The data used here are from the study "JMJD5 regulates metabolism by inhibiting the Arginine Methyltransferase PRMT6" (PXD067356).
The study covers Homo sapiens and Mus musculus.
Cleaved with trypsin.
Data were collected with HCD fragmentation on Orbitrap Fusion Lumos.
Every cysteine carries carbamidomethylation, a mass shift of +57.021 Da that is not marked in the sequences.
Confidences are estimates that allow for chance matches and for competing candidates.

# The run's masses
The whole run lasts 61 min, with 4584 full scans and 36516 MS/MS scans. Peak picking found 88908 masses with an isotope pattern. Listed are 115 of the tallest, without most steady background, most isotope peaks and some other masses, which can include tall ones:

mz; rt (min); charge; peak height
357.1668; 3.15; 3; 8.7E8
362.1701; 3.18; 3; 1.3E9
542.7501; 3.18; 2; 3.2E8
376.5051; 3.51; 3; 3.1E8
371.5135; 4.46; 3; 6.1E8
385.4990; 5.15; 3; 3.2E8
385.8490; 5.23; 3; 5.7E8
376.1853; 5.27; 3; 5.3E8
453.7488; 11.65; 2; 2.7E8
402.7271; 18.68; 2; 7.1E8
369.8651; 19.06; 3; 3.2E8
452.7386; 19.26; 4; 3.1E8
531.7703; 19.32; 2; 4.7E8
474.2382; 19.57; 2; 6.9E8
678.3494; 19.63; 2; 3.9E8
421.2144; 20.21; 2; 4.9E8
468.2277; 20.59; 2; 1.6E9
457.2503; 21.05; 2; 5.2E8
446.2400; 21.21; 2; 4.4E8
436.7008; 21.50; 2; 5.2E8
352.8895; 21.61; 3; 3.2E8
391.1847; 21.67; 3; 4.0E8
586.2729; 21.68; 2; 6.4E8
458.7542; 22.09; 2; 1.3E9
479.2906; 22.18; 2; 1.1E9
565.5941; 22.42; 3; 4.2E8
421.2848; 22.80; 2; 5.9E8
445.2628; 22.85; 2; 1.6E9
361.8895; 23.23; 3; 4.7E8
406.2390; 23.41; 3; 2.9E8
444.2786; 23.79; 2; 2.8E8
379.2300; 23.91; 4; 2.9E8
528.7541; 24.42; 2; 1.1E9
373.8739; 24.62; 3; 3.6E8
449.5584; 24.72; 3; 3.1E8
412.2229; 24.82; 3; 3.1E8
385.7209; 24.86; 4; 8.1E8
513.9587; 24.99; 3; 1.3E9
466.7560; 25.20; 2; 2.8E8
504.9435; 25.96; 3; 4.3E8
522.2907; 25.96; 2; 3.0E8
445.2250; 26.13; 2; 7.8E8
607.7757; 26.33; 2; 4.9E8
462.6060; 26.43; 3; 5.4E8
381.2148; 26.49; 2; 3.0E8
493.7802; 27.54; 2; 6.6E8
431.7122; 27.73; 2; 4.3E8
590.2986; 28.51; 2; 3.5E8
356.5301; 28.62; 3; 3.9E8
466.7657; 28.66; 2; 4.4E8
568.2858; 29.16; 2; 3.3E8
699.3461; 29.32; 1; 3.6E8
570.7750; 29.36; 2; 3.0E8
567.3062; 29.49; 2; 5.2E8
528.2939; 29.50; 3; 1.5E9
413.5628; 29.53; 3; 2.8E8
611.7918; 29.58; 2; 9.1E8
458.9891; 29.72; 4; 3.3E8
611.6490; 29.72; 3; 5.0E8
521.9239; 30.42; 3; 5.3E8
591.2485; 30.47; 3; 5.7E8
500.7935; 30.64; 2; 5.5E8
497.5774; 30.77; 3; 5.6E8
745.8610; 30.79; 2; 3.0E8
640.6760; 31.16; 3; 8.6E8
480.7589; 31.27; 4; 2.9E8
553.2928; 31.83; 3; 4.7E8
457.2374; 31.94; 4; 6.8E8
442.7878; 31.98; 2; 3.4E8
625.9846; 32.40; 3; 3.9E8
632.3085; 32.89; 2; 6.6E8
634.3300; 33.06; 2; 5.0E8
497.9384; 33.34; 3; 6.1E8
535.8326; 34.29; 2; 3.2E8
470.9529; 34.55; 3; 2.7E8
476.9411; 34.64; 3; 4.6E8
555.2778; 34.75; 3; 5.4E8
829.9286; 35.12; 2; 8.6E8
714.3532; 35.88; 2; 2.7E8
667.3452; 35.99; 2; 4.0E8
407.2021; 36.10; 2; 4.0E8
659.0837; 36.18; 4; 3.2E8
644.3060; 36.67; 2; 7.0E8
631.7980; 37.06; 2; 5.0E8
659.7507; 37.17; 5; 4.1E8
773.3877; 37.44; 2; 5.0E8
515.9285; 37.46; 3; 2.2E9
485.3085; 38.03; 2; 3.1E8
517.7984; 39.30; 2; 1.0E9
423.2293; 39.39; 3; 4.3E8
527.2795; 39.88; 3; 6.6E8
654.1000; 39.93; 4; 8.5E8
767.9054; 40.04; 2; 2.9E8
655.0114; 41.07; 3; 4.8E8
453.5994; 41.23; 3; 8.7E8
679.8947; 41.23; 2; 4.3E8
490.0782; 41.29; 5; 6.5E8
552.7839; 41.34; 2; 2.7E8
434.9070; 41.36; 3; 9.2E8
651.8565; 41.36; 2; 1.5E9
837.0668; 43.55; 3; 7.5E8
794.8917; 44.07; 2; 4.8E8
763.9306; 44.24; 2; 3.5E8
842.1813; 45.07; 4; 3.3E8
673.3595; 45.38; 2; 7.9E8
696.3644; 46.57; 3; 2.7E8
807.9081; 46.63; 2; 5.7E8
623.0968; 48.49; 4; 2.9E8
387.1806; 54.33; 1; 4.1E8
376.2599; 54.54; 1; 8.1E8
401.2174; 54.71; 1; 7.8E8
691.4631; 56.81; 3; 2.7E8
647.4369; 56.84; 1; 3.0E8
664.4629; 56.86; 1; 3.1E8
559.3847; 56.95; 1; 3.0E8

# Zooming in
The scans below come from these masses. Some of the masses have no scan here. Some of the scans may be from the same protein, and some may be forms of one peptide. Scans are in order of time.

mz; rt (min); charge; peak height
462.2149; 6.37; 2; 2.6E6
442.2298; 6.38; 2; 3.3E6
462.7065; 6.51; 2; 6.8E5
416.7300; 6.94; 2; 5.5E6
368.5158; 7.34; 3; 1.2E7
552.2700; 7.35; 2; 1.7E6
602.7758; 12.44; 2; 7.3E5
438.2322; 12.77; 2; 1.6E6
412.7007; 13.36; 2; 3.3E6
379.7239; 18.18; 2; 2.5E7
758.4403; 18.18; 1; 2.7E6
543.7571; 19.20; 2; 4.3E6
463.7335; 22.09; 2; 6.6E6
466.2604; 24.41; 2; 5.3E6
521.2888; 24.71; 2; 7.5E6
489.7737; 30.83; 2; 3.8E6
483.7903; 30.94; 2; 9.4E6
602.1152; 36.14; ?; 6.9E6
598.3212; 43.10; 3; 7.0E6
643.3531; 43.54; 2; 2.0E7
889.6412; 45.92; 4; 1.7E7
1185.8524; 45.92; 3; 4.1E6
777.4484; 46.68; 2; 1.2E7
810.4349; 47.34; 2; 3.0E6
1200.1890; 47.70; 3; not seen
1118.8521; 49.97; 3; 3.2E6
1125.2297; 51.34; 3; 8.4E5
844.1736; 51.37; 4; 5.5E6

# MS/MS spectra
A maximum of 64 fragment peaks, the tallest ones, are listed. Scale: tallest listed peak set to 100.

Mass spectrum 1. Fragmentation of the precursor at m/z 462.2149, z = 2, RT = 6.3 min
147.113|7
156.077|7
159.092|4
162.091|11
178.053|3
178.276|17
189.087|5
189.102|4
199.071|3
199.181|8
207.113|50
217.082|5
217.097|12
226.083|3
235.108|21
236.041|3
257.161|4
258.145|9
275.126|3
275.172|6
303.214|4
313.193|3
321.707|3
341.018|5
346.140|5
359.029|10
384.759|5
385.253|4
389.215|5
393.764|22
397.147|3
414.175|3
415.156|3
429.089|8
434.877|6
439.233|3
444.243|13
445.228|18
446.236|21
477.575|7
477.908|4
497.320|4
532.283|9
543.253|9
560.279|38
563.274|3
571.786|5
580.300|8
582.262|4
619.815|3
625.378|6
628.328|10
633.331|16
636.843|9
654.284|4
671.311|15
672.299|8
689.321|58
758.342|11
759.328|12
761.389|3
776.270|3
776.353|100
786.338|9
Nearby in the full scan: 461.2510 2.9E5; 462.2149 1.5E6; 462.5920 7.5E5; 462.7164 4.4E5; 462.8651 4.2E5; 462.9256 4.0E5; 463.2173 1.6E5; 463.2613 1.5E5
Interpreted peaks: 147.11 (y1 +K); 275.17 (y2 +Q); 389.22 (y3 +N); 446.24 (y4 +G); 560.28 (y5 +N); 689.32 (y6 +E); 776.35 (y7 +S); 235.11 (b2 +FS); 257.16 (y2-H2O); 258.15 (y2-NH3); 543.25 (y5-NH3); 671.31 (y6-H2O); 672.30 (y6-NH3); 758.34 (y7-H2O); 759.33 (y7-NH3); 217.10 (b2-H2O); 346.14 (b3-H2O); 207.11 (a2); 189.09 (internal-SE-CO); 199.07 (internal-SE-H2O); 217.08 (internal-SE); 414.18 (internal-NGNQ); 415.16 (internal-ENGN)
Peptide: FSENGNQK
Confidence: almost certain, 99%
Likely co-fragmented peptide: LIRNQQTNDRK/3 at m/z 462.59, with 303.21 (y2); 497.32 (b4); 532.28 (y4); 625.38 (b5); 633.33 (y5); 761.39 (y6)

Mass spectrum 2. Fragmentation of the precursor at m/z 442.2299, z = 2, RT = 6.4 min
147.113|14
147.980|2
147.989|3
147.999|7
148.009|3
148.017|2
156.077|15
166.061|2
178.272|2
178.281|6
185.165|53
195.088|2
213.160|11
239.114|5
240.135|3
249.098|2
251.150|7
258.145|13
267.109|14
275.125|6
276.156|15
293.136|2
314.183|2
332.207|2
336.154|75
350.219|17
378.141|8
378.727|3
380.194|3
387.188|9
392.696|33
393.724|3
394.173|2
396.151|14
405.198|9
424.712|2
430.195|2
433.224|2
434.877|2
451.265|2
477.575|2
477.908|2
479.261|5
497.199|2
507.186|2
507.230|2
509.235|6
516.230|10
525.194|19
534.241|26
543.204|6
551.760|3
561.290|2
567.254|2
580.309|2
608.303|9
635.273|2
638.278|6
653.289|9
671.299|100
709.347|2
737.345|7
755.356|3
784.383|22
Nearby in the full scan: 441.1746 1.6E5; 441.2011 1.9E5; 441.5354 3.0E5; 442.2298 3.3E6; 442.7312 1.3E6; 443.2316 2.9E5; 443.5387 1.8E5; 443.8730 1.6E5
Interpreted peaks: 147.11 (y1 +K); 276.16 (y2 +E); 405.20 (y3 +E); 534.24 (y4 +E); 671.30 (y5 +H); 336.15 (y5++); 784.38 (y6 +L); 392.70 (y6++); 213.16 (b2 +VL); 350.22 (b3 +H); 479.26 (b4 +E); 240.14 (b4++); 608.30 (b5 +E); 737.35 (b6 +E); 258.15 (y2-H2O); 387.19 (y3-H2O); 516.23 (y4-H2O); 653.29 (y5-H2O); 332.21 (b3-H2O); 185.17 (a2); 451.27 (a4); 580.31 (a5); 709.35 (a6); 433.22 (precursor-H2O++); 239.11 (internal-HE-CO); 249.10 (internal-HE-H2O); 251.15 (internal-LH); 267.11 (internal-HE); 378.14 (internal-HEE-H2O); 380.19 (internal-LHE); 396.15 (internal-HEE); 509.24 (internal-LHEE); 525.19 (internal-HEEE)
Peptide: VLHEEEK
Confidence: almost certain, 99%

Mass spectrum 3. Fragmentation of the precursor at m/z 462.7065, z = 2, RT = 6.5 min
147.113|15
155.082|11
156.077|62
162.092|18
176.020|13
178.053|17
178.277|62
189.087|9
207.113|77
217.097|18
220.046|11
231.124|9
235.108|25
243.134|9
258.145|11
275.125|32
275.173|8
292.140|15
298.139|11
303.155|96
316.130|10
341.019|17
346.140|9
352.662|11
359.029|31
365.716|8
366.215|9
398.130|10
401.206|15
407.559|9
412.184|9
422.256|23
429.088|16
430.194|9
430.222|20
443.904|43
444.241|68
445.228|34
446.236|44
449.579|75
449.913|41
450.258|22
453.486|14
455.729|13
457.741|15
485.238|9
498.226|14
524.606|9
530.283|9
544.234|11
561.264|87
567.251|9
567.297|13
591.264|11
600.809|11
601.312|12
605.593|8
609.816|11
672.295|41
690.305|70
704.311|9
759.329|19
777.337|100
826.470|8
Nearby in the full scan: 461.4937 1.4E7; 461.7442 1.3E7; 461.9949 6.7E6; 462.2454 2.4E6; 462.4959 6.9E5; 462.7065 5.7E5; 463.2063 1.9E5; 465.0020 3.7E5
Against scan 1, the neutral mass is about 0.98 Da heavier. The peaks in common include that scan's b2, y1, y2 and y4. Moved by the same mass: that scan's y5 to 561.26, y6 to 690.31, y7 to 777.34.
Interpreted peaks: 147.11 (y1 +K); 275.17 (y2 +Q); 446.24 (y4 +GN); 561.26 (y5 +N[Deamidated]); 690.31 (y6 +E); 777.34 (y7 +S); 235.11 (b2 +FS); 258.15 (y2-NH3); 544.23 (y5-NH3); 672.30 (y6-H2O); 759.33 (y7-H2O); 217.10 (b2-H2O); 346.14 (b3-H2O); 207.11 (a2)
Peptide: FSEN[Deamidated]GNQK
Confidence: highly likely, 95%

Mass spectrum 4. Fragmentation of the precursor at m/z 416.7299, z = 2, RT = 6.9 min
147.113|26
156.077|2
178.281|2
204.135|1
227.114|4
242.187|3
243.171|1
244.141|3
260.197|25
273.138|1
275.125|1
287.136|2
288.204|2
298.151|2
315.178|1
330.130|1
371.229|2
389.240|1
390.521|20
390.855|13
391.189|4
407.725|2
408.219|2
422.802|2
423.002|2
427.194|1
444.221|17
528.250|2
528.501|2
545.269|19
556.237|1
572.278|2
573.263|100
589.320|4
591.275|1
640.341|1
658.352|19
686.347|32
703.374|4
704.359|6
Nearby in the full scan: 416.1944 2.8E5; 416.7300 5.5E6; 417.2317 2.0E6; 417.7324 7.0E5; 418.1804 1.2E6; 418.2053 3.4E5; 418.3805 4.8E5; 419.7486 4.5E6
Interpreted peaks: 147.11 (y1 +K); 260.20 (y2 +L); 389.24 (y3 +E); 589.32 (y5 +AE); 244.14 (b2 +SR); 315.18 (b3 +A); 444.22 (b4 +E); 573.26 (b5 +E); 287.14 (b5++); 686.35 (b6 +L); 242.19 (y2-H2O); 243.17 (y2-NH3); 371.23 (y3-H2O); 227.11 (b2-NH3); 298.15 (b3-NH3); 427.19 (b4-NH3); 556.24 (b5-NH3); 545.27 (a5); 658.35 (a6); 407.73 (precursor-H2O++); 408.22 (precursor-NH3++); 330.13 (internal-AEE)
Peptide: SRAEELK
Confidence: almost certain, 99%

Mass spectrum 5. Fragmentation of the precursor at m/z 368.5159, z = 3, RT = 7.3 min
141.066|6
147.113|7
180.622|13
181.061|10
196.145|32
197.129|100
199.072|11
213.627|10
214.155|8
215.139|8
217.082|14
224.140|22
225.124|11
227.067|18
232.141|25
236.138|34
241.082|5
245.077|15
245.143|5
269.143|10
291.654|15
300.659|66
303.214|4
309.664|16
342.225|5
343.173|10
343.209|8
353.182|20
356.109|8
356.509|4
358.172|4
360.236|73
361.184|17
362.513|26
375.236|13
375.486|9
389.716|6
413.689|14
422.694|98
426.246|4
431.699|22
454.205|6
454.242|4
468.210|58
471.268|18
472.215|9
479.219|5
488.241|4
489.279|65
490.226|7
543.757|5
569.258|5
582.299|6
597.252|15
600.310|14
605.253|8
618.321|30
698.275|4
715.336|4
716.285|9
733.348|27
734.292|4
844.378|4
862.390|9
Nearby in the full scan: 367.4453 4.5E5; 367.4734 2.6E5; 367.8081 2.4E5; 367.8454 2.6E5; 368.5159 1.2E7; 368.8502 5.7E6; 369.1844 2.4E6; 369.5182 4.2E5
Interpreted peaks: 147.11 (y1 +K); 303.21 (y2 +R); 360.24 (y3 +G); 180.62 (y3++); 489.28 (y4 +E); 245.14 (y4++); 618.32 (y5 +E); 309.66 (y5++); 733.35 (y6 +D); 862.39 (y7 +E); 431.70 (y7++); 488.24 (y8++ +L); 479.22 (b8++); 342.23 (y3-H2O); 343.21 (y3-NH3); 471.27 (y4-H2O); 236.14 (y4-H2O++); 600.31 (y5-H2O); 300.66 (y5-H2O++); 715.34 (y6-H2O); 358.17 (y6-H2O++); 844.38 (y7-H2O); 422.69 (y7-H2O++); 224.14 (b2-H2O); 225.12 (b2-NH3); 353.18 (b3-H2O); 468.21 (b4-H2O); 597.25 (b5-H2O); 214.16 (a2); 362.51 (precursor-H2O+++); 217.08 (internal-ED-CO); 227.07 (internal-ED-H2O); 245.08 (internal-ED); 343.17 (internal-EGR); 472.22 (internal-EEGR)
Peptide: QLEDEEGRK
Confidence: almost certain, 99%

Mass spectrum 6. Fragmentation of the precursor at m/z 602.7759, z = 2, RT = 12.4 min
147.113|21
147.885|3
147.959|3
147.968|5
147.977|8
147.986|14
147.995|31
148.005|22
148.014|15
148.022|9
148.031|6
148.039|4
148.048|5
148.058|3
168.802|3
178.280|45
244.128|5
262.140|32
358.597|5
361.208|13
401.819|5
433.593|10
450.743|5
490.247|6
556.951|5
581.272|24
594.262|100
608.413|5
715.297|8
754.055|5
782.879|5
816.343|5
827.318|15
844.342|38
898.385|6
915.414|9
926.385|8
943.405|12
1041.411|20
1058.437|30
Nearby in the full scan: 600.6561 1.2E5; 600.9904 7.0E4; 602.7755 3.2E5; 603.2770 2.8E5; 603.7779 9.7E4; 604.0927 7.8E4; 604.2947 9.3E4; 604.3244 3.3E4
Interpreted peaks: 147.11 (y1 +K); 262.14 (y2 +D); 361.21 (y3 +V); 490.25 (y4 +E); 715.30 (b5); 844.34 (b6 +E); 943.41 (b7 +V); 1058.44 (b8 +D); 244.13 (y2-H2O); 827.32 (b6-NH3); 926.39 (b7-NH3); 1041.41 (b8-NH3); 816.34 (a6); 915.41 (a7); 594.26 (precursor-NH3++)
Peptide: [Carbamyl]-RQEEEEVDK
Confidence: more likely than not, 80%
Also possible: anything else [less likely, 20%]

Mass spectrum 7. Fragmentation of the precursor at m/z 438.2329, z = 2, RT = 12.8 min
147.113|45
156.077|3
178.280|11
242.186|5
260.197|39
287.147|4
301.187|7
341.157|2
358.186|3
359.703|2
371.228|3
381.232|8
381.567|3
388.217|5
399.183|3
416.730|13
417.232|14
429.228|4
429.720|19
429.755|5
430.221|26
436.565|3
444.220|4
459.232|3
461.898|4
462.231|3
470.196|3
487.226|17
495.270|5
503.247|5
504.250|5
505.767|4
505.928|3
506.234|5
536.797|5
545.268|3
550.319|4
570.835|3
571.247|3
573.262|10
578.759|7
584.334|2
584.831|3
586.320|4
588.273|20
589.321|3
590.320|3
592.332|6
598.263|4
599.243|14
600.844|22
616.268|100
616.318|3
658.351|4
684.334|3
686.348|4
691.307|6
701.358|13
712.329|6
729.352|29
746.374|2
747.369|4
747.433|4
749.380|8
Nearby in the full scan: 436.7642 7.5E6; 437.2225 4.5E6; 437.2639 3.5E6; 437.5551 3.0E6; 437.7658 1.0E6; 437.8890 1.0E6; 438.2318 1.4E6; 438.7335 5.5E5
Relative to scan 4, this peptide measures about 43.01 Da heavier. Recurring here: scan 4's y1, y2 and y5. Moved by the same mass: that scan's b2 to 287.15, b3 to 358.19, b4 to 487.23, b5 to 616.27, b6 to 729.35.
Interpreted peaks: 147.11 (y1 +K); 260.20 (y2 +L); 589.32 (y5 +AEE); 287.15 (b2 +[Carbamyl]-SR); 358.19 (b3 +A); 487.23 (b4 +E); 616.27 (b5 +E); 729.35 (b6 +L); 242.19 (y2-H2O); 371.23 (y3-H2O); 341.16 (b3-NH3); 470.20 (b4-NH3); 598.26 (b5-H2O); 599.24 (b5-NH3); 712.33 (b6-NH3); 459.23 (a4); 588.27 (a5); 701.36 (a6); 429.23 (precursor-H2O++); 429.72 (precursor-NH3++)
Peptide: [Carbamyl]-SRAEELK
Confidence: highly likely, 90%

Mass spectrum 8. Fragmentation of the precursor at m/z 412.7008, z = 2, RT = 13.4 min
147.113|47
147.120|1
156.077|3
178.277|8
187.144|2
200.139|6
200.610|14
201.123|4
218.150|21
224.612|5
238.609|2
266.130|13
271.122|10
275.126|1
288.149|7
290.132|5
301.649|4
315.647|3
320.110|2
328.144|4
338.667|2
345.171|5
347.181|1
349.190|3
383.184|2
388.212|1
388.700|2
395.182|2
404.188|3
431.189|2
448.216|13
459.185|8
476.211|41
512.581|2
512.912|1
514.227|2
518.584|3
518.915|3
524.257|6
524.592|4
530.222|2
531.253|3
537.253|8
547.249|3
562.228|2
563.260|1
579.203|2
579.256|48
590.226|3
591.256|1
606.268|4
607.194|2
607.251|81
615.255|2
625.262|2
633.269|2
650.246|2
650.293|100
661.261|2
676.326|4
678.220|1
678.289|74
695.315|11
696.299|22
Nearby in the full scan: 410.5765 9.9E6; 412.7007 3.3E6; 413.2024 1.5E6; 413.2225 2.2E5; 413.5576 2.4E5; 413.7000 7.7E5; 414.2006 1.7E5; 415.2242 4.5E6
Interpreted peaks: 147.11 (y1 +K); 218.15 (y2 +A); 349.19 (y3 +M); 537.25 (y5 +GM); 347.18 (y6++ +R); 288.15 (b2 +MR); 345.17 (b3 +G); 476.21 (b4 +M); 238.61 (b4++); 607.25 (b5 +M); 678.29 (b6 +A); 200.14 (y2-H2O); 201.12 (y2-NH3); 676.33 (y6-NH3); 338.67 (y6-NH3++); 271.12 (b2-NH3); 328.14 (b3-NH3); 459.19 (b4-NH3); 590.23 (b5-NH3); 661.26 (b6-NH3); 448.22 (a4); 579.26 (a5); 650.29 (a6); 404.19 (precursor-NH3++); 320.11 (internal-GMM)
Peptide: MRGMMAK
Confidence: almost certain, 99%

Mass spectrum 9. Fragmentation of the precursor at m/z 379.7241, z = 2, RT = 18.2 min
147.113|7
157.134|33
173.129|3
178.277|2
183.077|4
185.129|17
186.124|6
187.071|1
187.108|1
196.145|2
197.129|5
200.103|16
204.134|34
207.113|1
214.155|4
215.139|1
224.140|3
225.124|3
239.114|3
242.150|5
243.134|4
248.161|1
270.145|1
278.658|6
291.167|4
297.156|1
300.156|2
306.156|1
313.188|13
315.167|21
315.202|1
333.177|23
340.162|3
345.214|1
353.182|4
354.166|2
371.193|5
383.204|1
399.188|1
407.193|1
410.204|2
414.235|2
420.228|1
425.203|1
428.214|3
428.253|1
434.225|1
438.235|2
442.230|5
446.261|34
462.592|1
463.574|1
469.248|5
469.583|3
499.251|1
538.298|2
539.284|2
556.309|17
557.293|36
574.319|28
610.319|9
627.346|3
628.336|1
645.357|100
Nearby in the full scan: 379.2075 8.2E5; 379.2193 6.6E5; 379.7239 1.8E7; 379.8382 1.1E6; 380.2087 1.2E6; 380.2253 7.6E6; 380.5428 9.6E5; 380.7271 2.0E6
Interpreted peaks: 147.11 (y1 +K); 204.13 (y2 +G); 333.18 (y3 +E); 446.26 (y4 +L); 574.32 (y5 +Q); 645.36 (y6 +A); 185.13 (b2 +IA); 313.19 (b3 +Q); 186.12 (y2-H2O); 187.11 (y2-NH3); 315.17 (y3-H2O); 428.25 (y4-H2O); 556.31 (y5-H2O); 557.29 (y5-NH3); 278.66 (y5-H2O++); 627.35 (y6-H2O); 628.34 (y6-NH3); 157.13 (a2); 187.07 (internal-EG); 200.10 (internal-AQ); 214.16 (internal-QL-CO); 215.14 (internal-LE-CO); 225.12 (internal-LE-H2O); 242.15 (internal-QL); 243.13 (internal-LE); 300.16 (internal-LEG); 353.18 (internal-QLE-H2O); 371.19 (internal-QLE); 428.21 (internal-QLEG); 442.23 (internal-AQLE)
Peptide: IAQLEGK
Confidence: almost certain, 99%

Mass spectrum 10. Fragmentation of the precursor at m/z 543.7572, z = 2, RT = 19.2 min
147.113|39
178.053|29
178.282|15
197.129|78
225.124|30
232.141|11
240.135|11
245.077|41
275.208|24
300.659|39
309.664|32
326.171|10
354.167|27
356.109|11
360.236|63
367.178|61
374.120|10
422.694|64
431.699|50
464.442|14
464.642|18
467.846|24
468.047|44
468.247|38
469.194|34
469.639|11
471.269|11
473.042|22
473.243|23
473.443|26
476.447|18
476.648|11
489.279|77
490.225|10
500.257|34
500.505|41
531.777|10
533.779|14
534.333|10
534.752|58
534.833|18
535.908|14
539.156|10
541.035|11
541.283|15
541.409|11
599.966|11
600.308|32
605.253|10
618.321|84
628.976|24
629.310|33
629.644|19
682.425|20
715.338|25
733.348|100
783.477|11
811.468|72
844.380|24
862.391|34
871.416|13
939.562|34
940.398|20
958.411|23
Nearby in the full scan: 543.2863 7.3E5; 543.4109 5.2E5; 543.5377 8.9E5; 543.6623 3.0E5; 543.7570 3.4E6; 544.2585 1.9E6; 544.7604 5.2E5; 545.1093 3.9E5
Against scan 5, the neutral mass is about 17.03 Da lighter. Recurring here: that scan's y1, y3, y4, y5, y5++, y6, y7 and y7++.
Interpreted peaks: 147.11 (y1 +K); 360.24 (y3 +GR); 489.28 (y4 +E); 618.32 (y5 +E); 309.66 (y5++); 733.35 (y6 +D); 367.18 (y6++); 862.39 (y7 +E); 431.70 (y7++); 225.12 (b2 +[Gln->pyro-Glu]-QL); 354.17 (b3 +E); 469.19 (b4 +D); 940.40 (b8); 471.27 (y4-H2O); 600.31 (y5-H2O); 300.66 (y5-H2O++); 715.34 (y6-H2O); 844.38 (y7-H2O); 422.69 (y7-H2O++); 197.13 (a2); 326.17 (a3); 534.75 (precursor-H2O++); 245.08 (internal-ED); 356.11 (internal-EDE-H2O); 374.12 (internal-EDE)
Peptide: [Gln->pyro-Glu]-QLEDEEGRK
Confidence: almost certain, 99%

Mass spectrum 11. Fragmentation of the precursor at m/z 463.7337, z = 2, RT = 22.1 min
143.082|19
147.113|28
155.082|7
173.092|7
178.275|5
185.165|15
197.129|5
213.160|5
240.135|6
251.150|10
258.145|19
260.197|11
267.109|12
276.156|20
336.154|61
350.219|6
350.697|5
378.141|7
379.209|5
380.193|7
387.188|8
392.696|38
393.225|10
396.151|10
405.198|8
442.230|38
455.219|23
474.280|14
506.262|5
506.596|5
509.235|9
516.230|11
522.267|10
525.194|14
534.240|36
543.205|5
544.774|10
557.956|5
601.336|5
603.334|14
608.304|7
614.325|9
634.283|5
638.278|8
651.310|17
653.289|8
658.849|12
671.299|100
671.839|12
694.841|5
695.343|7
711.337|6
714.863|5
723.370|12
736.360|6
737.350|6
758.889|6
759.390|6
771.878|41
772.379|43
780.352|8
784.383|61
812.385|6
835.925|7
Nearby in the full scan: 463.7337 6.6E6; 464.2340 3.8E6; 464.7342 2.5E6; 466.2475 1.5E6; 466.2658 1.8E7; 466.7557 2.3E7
Relative to scan 2, this peptide measures about 43.01 Da heavier. Recurring here: that scan's y1, y2, y3, y4, y5, y5++, y6 and y6++. Moved by the same mass: scan 2's b3 to 393.23, b4 to 522.27, b5 to 651.31, b6 to 780.35.
Interpreted peaks: 147.11 (y1 +K); 276.16 (y2 +E); 405.20 (y3 +E); 534.24 (y4 +E); 671.30 (y5 +H); 336.15 (y5++); 784.38 (y6 +L); 392.70 (y6++); 143.08 (b1 +[Carbamyl]-V); 393.23 (b3 +LH); 522.27 (b4 +E); 651.31 (b5 +E); 780.35 (b6 +E); 258.15 (y2-H2O); 387.19 (y3-H2O); 516.23 (y4-H2O); 653.29 (y5-H2O); 455.22 (precursor-NH3++); 251.15 (internal-LH); 267.11 (internal-HE); 378.14 (internal-HEE-H2O); 380.19 (internal-LHE); 396.15 (internal-HEE); 509.24 (internal-LHEE); 525.19 (internal-HEEE)
Peptide: [Carbamyl]-VLHEEEK
Confidence: highly likely, 90%

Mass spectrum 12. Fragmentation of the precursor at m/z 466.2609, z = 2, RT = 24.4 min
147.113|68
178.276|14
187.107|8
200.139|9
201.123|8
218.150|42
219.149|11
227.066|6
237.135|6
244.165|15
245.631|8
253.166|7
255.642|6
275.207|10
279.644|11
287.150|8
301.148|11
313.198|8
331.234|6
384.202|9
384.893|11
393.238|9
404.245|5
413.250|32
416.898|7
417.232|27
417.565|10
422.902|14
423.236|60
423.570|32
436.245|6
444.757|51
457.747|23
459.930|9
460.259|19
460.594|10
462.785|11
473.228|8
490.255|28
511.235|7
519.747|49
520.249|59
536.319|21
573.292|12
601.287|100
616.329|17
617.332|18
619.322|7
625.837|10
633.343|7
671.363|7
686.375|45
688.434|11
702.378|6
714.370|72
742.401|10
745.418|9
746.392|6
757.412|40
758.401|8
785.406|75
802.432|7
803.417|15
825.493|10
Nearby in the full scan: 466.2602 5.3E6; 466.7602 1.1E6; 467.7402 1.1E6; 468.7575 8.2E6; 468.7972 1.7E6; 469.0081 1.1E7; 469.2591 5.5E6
Interpreted peaks: 147.11 (y1 +K); 218.15 (y2 +A); 331.23 (y3 +L); 619.32 (y5 +CQ); 313.20 (b2 +[Carbamyl]-LR); 473.23 (b3 +C); 601.29 (b4 +Q); 301.15 (b4++); 714.37 (b5 +L); 785.41 (b6 +A); 200.14 (y2-H2O); 201.12 (y2-NH3); 758.40 (y6-NH3); 384.20 (b6-H2O++); 573.29 (a4); 686.38 (a5); 757.41 (a6); 457.75 (precursor-NH3++)
Peptide: [Carbamyl]-LRCQLAK
Confidence: highly likely, 85%
Also possible: anything else [less likely, 15%]

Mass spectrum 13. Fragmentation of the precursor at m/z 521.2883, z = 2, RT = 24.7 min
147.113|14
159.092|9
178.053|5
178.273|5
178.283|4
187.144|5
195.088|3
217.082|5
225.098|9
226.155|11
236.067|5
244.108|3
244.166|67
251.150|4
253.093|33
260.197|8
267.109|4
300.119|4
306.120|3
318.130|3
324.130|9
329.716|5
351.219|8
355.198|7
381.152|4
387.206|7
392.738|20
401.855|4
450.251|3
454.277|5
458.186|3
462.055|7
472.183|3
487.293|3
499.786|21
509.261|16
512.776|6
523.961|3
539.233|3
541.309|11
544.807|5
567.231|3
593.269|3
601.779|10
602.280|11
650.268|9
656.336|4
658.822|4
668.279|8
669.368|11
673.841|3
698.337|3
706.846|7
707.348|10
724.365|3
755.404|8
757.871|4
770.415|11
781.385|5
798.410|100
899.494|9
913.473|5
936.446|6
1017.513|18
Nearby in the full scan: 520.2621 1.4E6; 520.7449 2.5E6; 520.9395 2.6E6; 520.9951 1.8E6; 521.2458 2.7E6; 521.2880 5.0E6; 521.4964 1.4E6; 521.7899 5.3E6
Interpreted peaks: 147.11 (y1 +K); 244.17 (y2 +P); 392.74 (y7++); 899.49 (y8 +D); 450.25 (y8++); 669.37 (b6); 798.41 (b7 +E); 226.16 (y2-H2O); 355.20 (y3-H2O); 781.39 (b7-NH3); 770.42 (a7); 512.78 (precursor-NH3++)
Peptide: [Carbamyl]-VDGRVVEPK
Confidence: highly likely, 90%

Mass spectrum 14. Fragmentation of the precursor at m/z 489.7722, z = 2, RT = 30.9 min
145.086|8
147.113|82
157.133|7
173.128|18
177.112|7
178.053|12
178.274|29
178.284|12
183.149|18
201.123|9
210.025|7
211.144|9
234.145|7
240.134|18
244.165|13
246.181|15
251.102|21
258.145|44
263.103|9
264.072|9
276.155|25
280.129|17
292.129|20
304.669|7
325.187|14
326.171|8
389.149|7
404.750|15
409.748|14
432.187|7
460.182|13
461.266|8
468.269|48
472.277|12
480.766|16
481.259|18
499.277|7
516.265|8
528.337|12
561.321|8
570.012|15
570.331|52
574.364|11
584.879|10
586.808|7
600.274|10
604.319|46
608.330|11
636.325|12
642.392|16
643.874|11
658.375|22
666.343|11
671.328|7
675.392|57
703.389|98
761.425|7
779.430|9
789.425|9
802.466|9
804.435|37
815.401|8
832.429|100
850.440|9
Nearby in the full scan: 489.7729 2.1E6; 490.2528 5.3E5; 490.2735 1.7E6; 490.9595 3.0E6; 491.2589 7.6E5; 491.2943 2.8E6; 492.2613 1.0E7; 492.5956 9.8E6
Interpreted peaks: 147.11 (y1 +K); 276.16 (y2 +E); 666.34 (y6); 604.32 (b5); 703.39 (b6 +V); 832.43 (b7 +E); 258.15 (y2-H2O); 804.44 (y7-H2O); 815.40 (b7-NH3); 675.39 (a6); 480.77 (precursor-H2O++); 481.26 (precursor-NH3++); 292.13 (internal-FSG)
Peptide: [Carbamyl]-LRFSGVEK
Confidence: more likely than not, 80%
Also possible: anything else [less likely, 20%]

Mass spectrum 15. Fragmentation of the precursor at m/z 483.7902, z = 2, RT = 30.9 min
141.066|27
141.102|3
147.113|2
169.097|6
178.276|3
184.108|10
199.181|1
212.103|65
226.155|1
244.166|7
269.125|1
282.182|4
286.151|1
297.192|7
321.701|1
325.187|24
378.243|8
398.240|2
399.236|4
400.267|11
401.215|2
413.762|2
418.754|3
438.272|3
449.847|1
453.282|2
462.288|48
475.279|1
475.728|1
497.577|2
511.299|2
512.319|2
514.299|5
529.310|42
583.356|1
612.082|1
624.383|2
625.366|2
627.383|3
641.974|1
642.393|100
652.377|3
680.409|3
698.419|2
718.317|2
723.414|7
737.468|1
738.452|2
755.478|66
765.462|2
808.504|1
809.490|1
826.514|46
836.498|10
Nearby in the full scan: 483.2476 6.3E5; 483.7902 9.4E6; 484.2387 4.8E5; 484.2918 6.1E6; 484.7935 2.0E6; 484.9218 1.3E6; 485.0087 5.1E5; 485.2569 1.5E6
Interpreted peaks: 147.11 (y1 +K); 244.17 (y2 +P); 400.27 (y3 +R); 529.31 (y4 +E); 642.39 (y5 +L); 321.70 (y5++); 755.48 (y6 +L); 378.24 (y6++); 826.51 (y7 +A); 413.76 (y7++); 141.07 (b1 +[Carbamyl]-P); 212.10 (b2 +A); 325.19 (b3 +L); 438.27 (b4 +L); 723.41 (b6 +ER); 226.16 (y2-H2O); 511.30 (y4-H2O); 624.38 (y5-H2O); 625.37 (y5-NH3); 737.47 (y6-H2O); 738.45 (y6-NH3); 808.50 (y7-H2O); 809.49 (y7-NH3); 184.11 (a2); 297.19 (a3); 475.28 (precursor-NH3++); 286.15 (internal-ER); 399.24 (internal-LER); 512.32 (internal-LLER)
Peptide: [Carbamyl]-PALLERPK
Confidence: more likely than not, 65%
Also possible: anything else [less likely, 35%]

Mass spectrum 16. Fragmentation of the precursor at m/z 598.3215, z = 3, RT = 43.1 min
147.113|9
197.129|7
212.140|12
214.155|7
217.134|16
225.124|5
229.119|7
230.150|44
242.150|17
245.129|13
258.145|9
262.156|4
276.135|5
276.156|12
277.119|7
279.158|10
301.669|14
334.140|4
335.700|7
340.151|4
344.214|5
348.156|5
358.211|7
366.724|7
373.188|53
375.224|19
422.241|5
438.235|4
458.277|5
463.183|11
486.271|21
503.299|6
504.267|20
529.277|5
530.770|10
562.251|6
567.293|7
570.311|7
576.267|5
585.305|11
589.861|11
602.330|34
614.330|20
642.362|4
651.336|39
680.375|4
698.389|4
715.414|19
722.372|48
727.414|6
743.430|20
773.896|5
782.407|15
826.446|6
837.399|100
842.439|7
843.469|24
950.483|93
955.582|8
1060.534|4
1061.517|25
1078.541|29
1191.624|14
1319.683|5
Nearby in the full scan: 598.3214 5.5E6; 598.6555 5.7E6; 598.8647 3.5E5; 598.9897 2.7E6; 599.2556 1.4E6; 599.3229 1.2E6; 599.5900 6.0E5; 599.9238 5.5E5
Interpreted peaks: 147.11 (y1 +K); 276.16 (y2 +E); 375.22 (y3 +V); 504.27 (y4 +E); 651.34 (y5 +F); 722.37 (y6 +A); 837.40 (y7 +D); 950.48 (y8 +L); 1078.54 (y9 +Q); 1191.62 (y10 +L); 1319.68 (y11 +Q); 782.41 (y13++ +PF); 230.15 (b2 +TK); 602.33 (b5 +PFQ); 301.67 (b5++); 715.41 (b6 +L); 358.21 (b6++); 843.47 (b7 +Q); 422.24 (b7++); 258.15 (y2-H2O); 1060.53 (y9-H2O); 1061.52 (y9-NH3); 530.77 (y9-H2O++); 773.90 (y13-NH3++); 212.14 (b2-H2O); 585.31 (b5-NH3); 698.39 (b6-NH3); 826.45 (b7-NH3); 214.16 (internal-QL-CO); 217.13 (internal-PF-CO); 229.12 (internal-LD); 242.15 (internal-QL); 245.13 (internal-PF); 276.14 (internal-FQ); 277.12 (internal-FE); 334.14 (internal-DAF); 348.16 (internal-AFE); 373.19 (internal-PFQ); 463.18 (internal-DAFE); 486.27 (internal-PFQL); 614.33 (internal-PFQLQ); 727.41 (internal-PFQLQL)
Peptide: TKPFQLQLDAFEVEK
Confidence: almost certain, 99%

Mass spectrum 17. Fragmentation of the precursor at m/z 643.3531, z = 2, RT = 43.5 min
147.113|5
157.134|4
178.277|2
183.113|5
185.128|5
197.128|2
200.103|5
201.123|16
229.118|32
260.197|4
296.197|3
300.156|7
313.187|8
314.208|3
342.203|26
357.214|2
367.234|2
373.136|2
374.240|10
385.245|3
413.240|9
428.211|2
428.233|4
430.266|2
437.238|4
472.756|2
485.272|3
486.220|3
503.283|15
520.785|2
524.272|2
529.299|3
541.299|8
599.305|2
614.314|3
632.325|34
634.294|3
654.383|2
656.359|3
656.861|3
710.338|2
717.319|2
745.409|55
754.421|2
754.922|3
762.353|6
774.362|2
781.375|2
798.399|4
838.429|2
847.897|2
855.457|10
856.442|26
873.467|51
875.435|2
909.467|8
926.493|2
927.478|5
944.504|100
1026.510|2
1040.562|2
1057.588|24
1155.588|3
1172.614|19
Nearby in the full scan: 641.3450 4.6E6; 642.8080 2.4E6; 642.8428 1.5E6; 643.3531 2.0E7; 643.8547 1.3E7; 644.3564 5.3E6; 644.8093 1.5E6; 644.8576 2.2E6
Interpreted peaks: 147.11 (y1 +K); 260.20 (y2 +L); 374.24 (y3 +N); 503.28 (y4 +E); 632.33 (y5 +E); 745.41 (y6 +L); 873.47 (y7 +Q); 437.24 (y7++); 944.50 (y8 +A); 472.76 (y8++); 1057.59 (y9 +I); 529.30 (y9++); 1172.61 (y10 +D); 229.12 (b2 +LD); 342.20 (b3 +I); 413.24 (b4 +A); 541.30 (b5 +Q); 654.38 (b6 +L); 1026.51 (b9 +EEN); 357.21 (y3-NH3); 485.27 (y4-H2O); 614.31 (y5-H2O); 855.46 (y7-H2O); 856.44 (y7-NH3); 428.23 (y7-H2O++); 926.49 (y8-H2O); 927.48 (y8-NH3); 1040.56 (y9-NH3); 520.79 (y9-NH3++); 1155.59 (y10-NH3); 524.27 (b5-NH3); 201.12 (a2); 314.21 (a3); 385.25 (a4); 157.13 (internal-IA-CO); 185.13 (internal-IA); 200.10 (internal-AQ); 300.16 (internal-DIA); 313.19 (internal-IAQ); 373.14 (internal-EEN); 428.21 (internal-DIAQ); 486.22 (internal-LEEN)
Peptide: LDIAQLEENLK
Confidence: almost certain, 99%

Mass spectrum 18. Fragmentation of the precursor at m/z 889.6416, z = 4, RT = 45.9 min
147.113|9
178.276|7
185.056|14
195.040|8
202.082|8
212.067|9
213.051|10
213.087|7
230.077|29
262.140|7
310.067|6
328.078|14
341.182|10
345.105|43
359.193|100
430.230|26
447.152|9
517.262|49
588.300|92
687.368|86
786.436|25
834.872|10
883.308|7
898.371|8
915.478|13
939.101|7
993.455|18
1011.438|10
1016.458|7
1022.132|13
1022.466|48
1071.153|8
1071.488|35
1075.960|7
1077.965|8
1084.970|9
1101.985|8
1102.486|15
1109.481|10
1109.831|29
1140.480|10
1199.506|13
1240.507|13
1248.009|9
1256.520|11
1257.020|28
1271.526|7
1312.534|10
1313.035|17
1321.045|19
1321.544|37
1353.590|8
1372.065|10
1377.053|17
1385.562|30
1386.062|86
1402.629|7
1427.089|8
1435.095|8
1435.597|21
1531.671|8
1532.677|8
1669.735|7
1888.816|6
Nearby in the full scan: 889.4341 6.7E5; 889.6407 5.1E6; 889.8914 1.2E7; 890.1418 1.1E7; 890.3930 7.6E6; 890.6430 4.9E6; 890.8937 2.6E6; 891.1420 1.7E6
Interpreted peaks: 147.11 (y1 +K); 262.14 (y2 +D); 359.19 (y3 +P); 430.23 (y4 +A); 517.26 (y5 +S); 588.30 (y6 +A); 687.37 (y7 +V); 786.44 (y8 +V); 915.48 (y9 +E); 1402.63 (y13); 1531.67 (y14 +E); 834.87 (y15++ +H); 1101.99 (y19++); 1022.13 (y26+++); 1071.15 (y27+++ +F); 230.08 (b2 +DN); 345.11 (b3 +D); 898.37 (b7); 1240.51 (b10 +PNM); 1353.59 (b11 +I); 1256.52 (b20++); 1321.05 (b21++ +E); 1385.56 (b22++ +E); 1435.10 (b23++ +V); 341.18 (y3-H2O); 212.07 (b2-H2O); 213.05 (b2-NH3); 328.08 (b3-NH3); 1248.01 (b20-NH3++); 1312.53 (b21-NH3++); 1377.05 (b22-NH3++); 202.08 (a2); 213.09 (internal-PD); 1102.49 (y19++ iso1); 1257.02 (b20++ iso1); 1313.04 (b21-NH3++ iso1); 1321.54 (b21++ iso1); 1386.06 (b22++ iso1); 1435.60 (b23++ iso1); 1532.68 (y14 iso1)
Peptide: DNDFSYRPNMICNFLHENEDEEVVASAPDK
Confidence: almost certain, 99%

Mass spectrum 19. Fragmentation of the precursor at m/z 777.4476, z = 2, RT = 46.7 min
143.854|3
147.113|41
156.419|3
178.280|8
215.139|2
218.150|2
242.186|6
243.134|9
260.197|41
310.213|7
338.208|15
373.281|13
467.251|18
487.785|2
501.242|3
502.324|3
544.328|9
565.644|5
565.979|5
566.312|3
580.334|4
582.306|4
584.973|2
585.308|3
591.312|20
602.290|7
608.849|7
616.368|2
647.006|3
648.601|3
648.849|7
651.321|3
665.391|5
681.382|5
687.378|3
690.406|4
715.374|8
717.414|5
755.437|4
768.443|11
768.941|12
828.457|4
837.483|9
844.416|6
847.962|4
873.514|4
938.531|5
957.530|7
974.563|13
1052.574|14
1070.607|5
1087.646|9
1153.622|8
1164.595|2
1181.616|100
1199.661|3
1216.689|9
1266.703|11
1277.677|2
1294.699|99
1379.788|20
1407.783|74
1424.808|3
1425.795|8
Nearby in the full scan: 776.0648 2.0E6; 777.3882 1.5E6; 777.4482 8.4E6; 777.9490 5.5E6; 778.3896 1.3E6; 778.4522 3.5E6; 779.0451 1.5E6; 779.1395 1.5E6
Interpreted peaks: 147.11 (y1 +K); 260.20 (y2 +L); 373.28 (y3 +L); 502.32 (y4 +E); 616.37 (y5 +N); 717.41 (y6 +T); 873.51 (y7 +R); 974.56 (y8 +T); 487.79 (y8++); 1087.65 (y9 +L); 544.33 (y9++); 1216.69 (y10 +E); 608.85 (y10++); 665.39 (y11++ +I); 338.21 (b3 +[Gln->pyro-Glu]-QLI); 467.25 (b4 +E); 580.33 (b5 +L); 681.38 (b6 +T); 837.48 (b7 +R); 938.53 (b8 +T); 1052.57 (b9 +N); 1181.62 (b10 +E); 591.31 (b10++); 1294.70 (b11 +L); 1407.78 (b12 +L); 242.19 (y2-H2O); 957.53 (y8-NH3); 1199.66 (y10-NH3); 1164.60 (b10-NH3); 582.31 (b10-H2O++); 1277.68 (b11-NH3); 310.21 (a3); 1153.62 (a10); 1266.70 (a11); 1379.79 (a12); 768.44 (precursor-H2O++); 768.94 (precursor-NH3++); 215.14 (internal-LT); 243.13 (internal-IE); 501.24 (internal-RTNE)
Peptide: [Gln->pyro-Glu]-QLIELTRTNELLK
Confidence: almost certain, 99%

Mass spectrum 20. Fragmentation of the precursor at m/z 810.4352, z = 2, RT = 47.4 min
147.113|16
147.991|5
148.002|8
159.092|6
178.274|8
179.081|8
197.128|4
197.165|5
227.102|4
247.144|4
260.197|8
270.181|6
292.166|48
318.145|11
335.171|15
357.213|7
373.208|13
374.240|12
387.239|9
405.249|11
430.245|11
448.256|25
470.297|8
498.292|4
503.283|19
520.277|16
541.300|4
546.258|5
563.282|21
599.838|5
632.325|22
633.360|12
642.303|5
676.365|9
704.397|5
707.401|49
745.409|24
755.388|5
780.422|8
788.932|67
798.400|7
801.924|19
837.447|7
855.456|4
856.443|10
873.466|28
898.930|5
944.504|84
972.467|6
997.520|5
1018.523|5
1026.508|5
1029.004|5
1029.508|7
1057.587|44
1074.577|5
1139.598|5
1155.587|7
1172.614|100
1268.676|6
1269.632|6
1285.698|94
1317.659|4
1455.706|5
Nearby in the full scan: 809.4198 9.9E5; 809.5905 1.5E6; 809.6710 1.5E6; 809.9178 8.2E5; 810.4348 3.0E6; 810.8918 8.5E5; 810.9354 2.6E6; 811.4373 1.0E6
Compared with scan 17, the neutral mass is about 334.16 Da heavier. Recurring here: that scan's y3, y4, y5, y6, y7, y8, y9 and y10. Shifted by that mass: scan 17's b2 to 563.28 (b4 here), b3 to 676.37 (b5 here).
Interpreted peaks: 147.11 (y1 +K); 260.20 (y2 +L); 374.24 (y3 +N); 503.28 (y4 +E); 632.33 (y5 +E); 745.41 (y6 +L); 373.21 (y6++); 873.47 (y7 +Q); 944.50 (y8 +A); 1057.59 (y9 +I); 1172.61 (y10 +D); 1285.70 (y11 +L); 707.40 (y12++ +K); 335.17 (b2 +[Carbamyl]-YK); 448.26 (b3 +L); 563.28 (b4 +D); 676.37 (b5 +I); 357.21 (y3-NH3); 855.46 (y7-H2O); 856.44 (y7-NH3); 1155.59 (y10-NH3); 1268.68 (y11-NH3); 318.15 (b2-NH3); 430.25 (b3-H2O); 546.26 (b4-NH3); 179.08 (a1); 801.92 (precursor-NH3++); 470.30 (internal-KLDI)
Peptide: [Carbamyl]-YKLDIAQLEENLK
Confidence: highly likely, 90%

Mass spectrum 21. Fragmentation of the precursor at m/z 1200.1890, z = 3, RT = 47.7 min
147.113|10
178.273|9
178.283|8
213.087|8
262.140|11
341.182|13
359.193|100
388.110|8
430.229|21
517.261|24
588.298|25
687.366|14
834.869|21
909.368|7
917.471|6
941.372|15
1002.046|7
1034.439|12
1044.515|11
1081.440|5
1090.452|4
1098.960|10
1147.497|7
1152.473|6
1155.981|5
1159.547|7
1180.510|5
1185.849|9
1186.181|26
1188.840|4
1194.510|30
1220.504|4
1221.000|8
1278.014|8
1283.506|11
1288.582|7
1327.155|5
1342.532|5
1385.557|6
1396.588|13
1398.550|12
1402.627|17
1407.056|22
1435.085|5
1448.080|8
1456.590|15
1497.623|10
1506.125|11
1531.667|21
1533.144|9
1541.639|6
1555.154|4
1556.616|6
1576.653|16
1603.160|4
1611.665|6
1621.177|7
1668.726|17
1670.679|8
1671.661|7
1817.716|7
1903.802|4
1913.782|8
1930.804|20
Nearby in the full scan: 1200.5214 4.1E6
Interpreted peaks: 147.11 (y1 +K); 262.14 (y2 +D); 359.19 (y3 +P); 430.23 (y4 +A); 517.26 (y5 +S); 588.30 (y6 +A); 687.37 (y7 +V); 1044.52 (y10 +EEV); 1159.55 (y11 +D); 1288.58 (y12 +E); 1402.63 (y13 +N); 1531.67 (y14 +E); 1668.73 (y15 +H); 834.87 (y15++); 1147.50 (y29+++); 388.11 (b3 +[Carbamyl]-DND); 941.37 (b7); 1152.47 (b9 +PN); 1283.51 (b10 +M); 1396.59 (b11 +I); 1556.62 (b12 +C); 1670.68 (b13 +N); 1817.72 (b14 +F); 909.37 (b14++); 1930.80 (b15 +L); 1034.44 (b16++ +H); 1098.96 (b17++ +E); 1155.98 (b18++ +N); 1220.50 (b19++ +E); 1278.01 (b20++ +D); 1342.53 (b21++ +E); 1407.06 (b22++ +E); 1456.59 (b23++ +V); 1506.13 (b24++ +V); 1541.64 (b25++ +A); 341.18 (y3-H2O); 1913.78 (b15-NH3); 1090.45 (b17-NH3++); 1398.55 (b22-NH3++); 1448.08 (b23-NH3++); 1497.62 (b24-NH3++); 1533.14 (b25-NH3++); 1576.65 (b26-NH3++); 1611.67 (b27-H2O++); 1194.51 (precursor-NH3+++); 213.09 (internal-PD); 1221.00 (b19++ iso1)
Peptide: [Carbamyl]-DNDFSYRPNMICNFLHENEDEEVVASAPDK
Confidence: less likely, 25%
Also possible: anything else [more likely than not, 75%]

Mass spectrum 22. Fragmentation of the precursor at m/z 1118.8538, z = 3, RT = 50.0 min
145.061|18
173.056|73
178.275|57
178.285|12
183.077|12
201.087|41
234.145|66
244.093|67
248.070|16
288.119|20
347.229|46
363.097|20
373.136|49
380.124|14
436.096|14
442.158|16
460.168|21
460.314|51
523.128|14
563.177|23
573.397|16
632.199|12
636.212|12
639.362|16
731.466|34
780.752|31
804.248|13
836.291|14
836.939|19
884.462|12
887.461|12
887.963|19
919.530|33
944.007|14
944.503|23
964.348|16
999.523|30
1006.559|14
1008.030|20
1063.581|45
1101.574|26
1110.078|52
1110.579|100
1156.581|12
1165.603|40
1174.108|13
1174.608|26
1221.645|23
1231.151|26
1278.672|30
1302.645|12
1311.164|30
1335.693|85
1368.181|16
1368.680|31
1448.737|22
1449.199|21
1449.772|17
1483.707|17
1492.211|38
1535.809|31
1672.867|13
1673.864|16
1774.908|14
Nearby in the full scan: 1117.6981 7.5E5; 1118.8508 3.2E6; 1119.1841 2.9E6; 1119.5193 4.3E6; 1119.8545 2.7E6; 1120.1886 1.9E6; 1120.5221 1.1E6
Interpreted peaks: 234.15 (y2 +SK); 347.23 (y3 +I); 460.31 (y4 +L); 573.40 (y5 +L); 731.47 (y7 +GT); 919.53 (y9 +GM); 1006.56 (y10 +S); 1063.58 (y11 +G); 1221.65 (y13 +GT); 1278.67 (y14 +G); 1335.69 (y15 +G); 1535.81 (y17 +SL); 1672.87 (y18 +H); 836.94 (y18++); 887.46 (y19++ +T); 944.01 (y20++ +L); 1008.03 (y21++ +Q); 1110.08 (y23++ +GF); 1174.11 (y24++ +Q); 1368.18 (y27++ +DCL); 173.06 (b1 +[Carbamyl]-E); 244.09 (b2 +A); 373.14 (b3 +E); 460.17 (b4 +S); 999.52 (y21-NH3++); 1101.57 (y23-NH3++); 1165.60 (y24-NH3++); 442.16 (b4-H2O); 145.06 (a1); 183.08 (internal-AE-H2O); 201.09 (internal-AE); 248.07 (internal-SC); 288.12 (internal-AES); 363.10 (internal-SCD); 436.10 (internal-CDC); 523.13 (internal-SCDC); 887.96 (y19++ iso1); 944.50 (y20++ iso1); 1110.58 (y23++ iso1); 1174.61 (y24++ iso1); 1368.68 (y27++ iso1); 1673.86 (y18 iso1)
Peptide: [Carbamyl]-EAESCDCLQGFQLTHSLGGGTGSGMGTLLISK
Confidence: highly likely, 85%
Also possible: anything else [less likely, 15%]

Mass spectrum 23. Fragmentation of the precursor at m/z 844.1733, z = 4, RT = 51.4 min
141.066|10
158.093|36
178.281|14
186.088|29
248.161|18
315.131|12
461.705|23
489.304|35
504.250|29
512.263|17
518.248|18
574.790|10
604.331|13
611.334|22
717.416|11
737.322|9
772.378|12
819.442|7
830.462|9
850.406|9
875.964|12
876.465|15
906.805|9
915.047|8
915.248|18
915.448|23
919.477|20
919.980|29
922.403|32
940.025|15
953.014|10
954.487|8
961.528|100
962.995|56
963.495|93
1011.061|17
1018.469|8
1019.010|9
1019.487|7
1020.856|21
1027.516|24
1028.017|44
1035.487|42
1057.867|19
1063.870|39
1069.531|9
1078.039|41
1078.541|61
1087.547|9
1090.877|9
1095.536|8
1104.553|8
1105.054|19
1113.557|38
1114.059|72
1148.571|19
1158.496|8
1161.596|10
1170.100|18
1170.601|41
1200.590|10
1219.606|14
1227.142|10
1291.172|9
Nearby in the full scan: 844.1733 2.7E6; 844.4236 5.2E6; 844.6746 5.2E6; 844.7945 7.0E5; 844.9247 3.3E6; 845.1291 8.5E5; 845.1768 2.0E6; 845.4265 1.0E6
Interpreted peaks: 248.16 (y2 +TK); 489.30 (y4 +LQ); 604.33 (y5 +D); 717.42 (y6 +L); 875.96 (y14++); 919.48 (y15++ +S); 963.00 (y16++ +S); 1027.52 (y17++ +E); 1078.04 (y18++ +T); 1113.56 (y19++ +A); 1170.10 (y20++ +L); 186.09 (b2 +NA); 315.13 (b3 +E); 922.40 (b8); 461.71 (b8++); 1035.49 (b9 +I); 518.25 (b9++); 1148.57 (b10 +L); 574.79 (b10++); 1219.61 (b11 +A); 954.49 (y16-NH3++); 1019.01 (y17-NH3++); 1069.53 (y18-NH3++); 1104.55 (y19-H2O++); 1105.05 (y19-NH3++); 1161.60 (y20-NH3++); 1018.47 (b9-NH3); 158.09 (a2); 876.47 (y14++ iso1); 919.98 (y15++ iso1); 963.50 (y16++ iso1); 1028.02 (y17++ iso1); 1078.54 (y18++ iso1); 1114.06 (y19++ iso1); 1170.60 (y20++ iso1)
Peptide: NAEDVQHQILATESSNQEYVRMLLDLQTK
Confidence: almost certain, 99%

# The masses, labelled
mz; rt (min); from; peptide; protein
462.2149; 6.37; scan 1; FSENGNQK; HMMR
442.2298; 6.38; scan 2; VLHEEEK; GPS2
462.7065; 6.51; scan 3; FSEN[Deamidated]GNQK; HMMR
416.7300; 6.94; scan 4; SRAEELK; HMMR (or a close relative)
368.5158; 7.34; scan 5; QLEDEEGRK; HMMR
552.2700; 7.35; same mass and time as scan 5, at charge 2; QLEDEEGRK; HMMR
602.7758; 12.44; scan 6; [Carbamyl]-RQEEEEVDK (uncertain); GPS2, if the peptide is right
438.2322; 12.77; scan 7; [Carbamyl]-SRAEELK; HMMR (or a close relative)
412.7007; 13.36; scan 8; MRGMMAK; HMMR
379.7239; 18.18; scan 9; IAQLEGK; HMMR
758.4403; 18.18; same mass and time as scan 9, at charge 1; IAQLEGK; HMMR
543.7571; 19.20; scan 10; [Gln->pyro-Glu]-QLEDEEGRK; HMMR
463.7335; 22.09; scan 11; [Carbamyl]-VLHEEEK; GPS2
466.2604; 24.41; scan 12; [Carbamyl]-LRCQLAK; HMMR
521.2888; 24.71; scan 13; [Carbamyl]-VDGRVVEPK; HNRNPA3 (or a close relative)
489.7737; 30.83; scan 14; [Carbamyl]-LRFSGVEK (uncertain); ZMYM3, if the peptide is right
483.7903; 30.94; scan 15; [Carbamyl]-PALLERPK (uncertain); GPS2, if the peptide is right
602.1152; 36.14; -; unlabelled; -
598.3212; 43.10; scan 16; TKPFQLQLDAFEVEK; HMMR
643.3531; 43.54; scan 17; LDIAQLEENLK; HMMR
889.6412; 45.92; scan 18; DNDFSYRPNMICNFLHENEDEEVVASAPDK; GTF3C6
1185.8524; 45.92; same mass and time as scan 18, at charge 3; DNDFSYRPNMICNFLHENEDEEVVASAPDK; GTF3C6
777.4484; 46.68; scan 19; [Gln->pyro-Glu]-QLIELTRTNELLK; HMMR
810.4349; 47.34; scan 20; [Carbamyl]-YKLDIAQLEENLK; HMMR
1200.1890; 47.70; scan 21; [Carbamyl]-DNDFSYRPNMICNFLHENEDEEVVASAPDK (only a guess); GTF3C6, if the peptide is right
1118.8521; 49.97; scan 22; [Carbamyl]-EAESCDCLQGFQLTHSLGGGTGSGMGTLLISK; TUBB (or a close relative)
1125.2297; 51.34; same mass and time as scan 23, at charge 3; NAEDVQHQILATESSNQEYVRMLLDLQTK; HMMR
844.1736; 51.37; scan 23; NAEDVQHQILATESSNQEYVRMLLDLQTK; HMMR

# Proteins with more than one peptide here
- Scans 1, 3, 4, 5, 7, 8, 9, 10, 12, 16, 17, 19, 20 and 23: 11 peptides of Hyaluronan mediated motility receptor (HMMR, O75330). These scans cover residues 139-151, 154-161, 181-187, 209-215, 250-262, 408-414, 490-518, 554-562, 590-604 and 658-664 of its 724 residues. 1 of the peptides could also come from a close relative.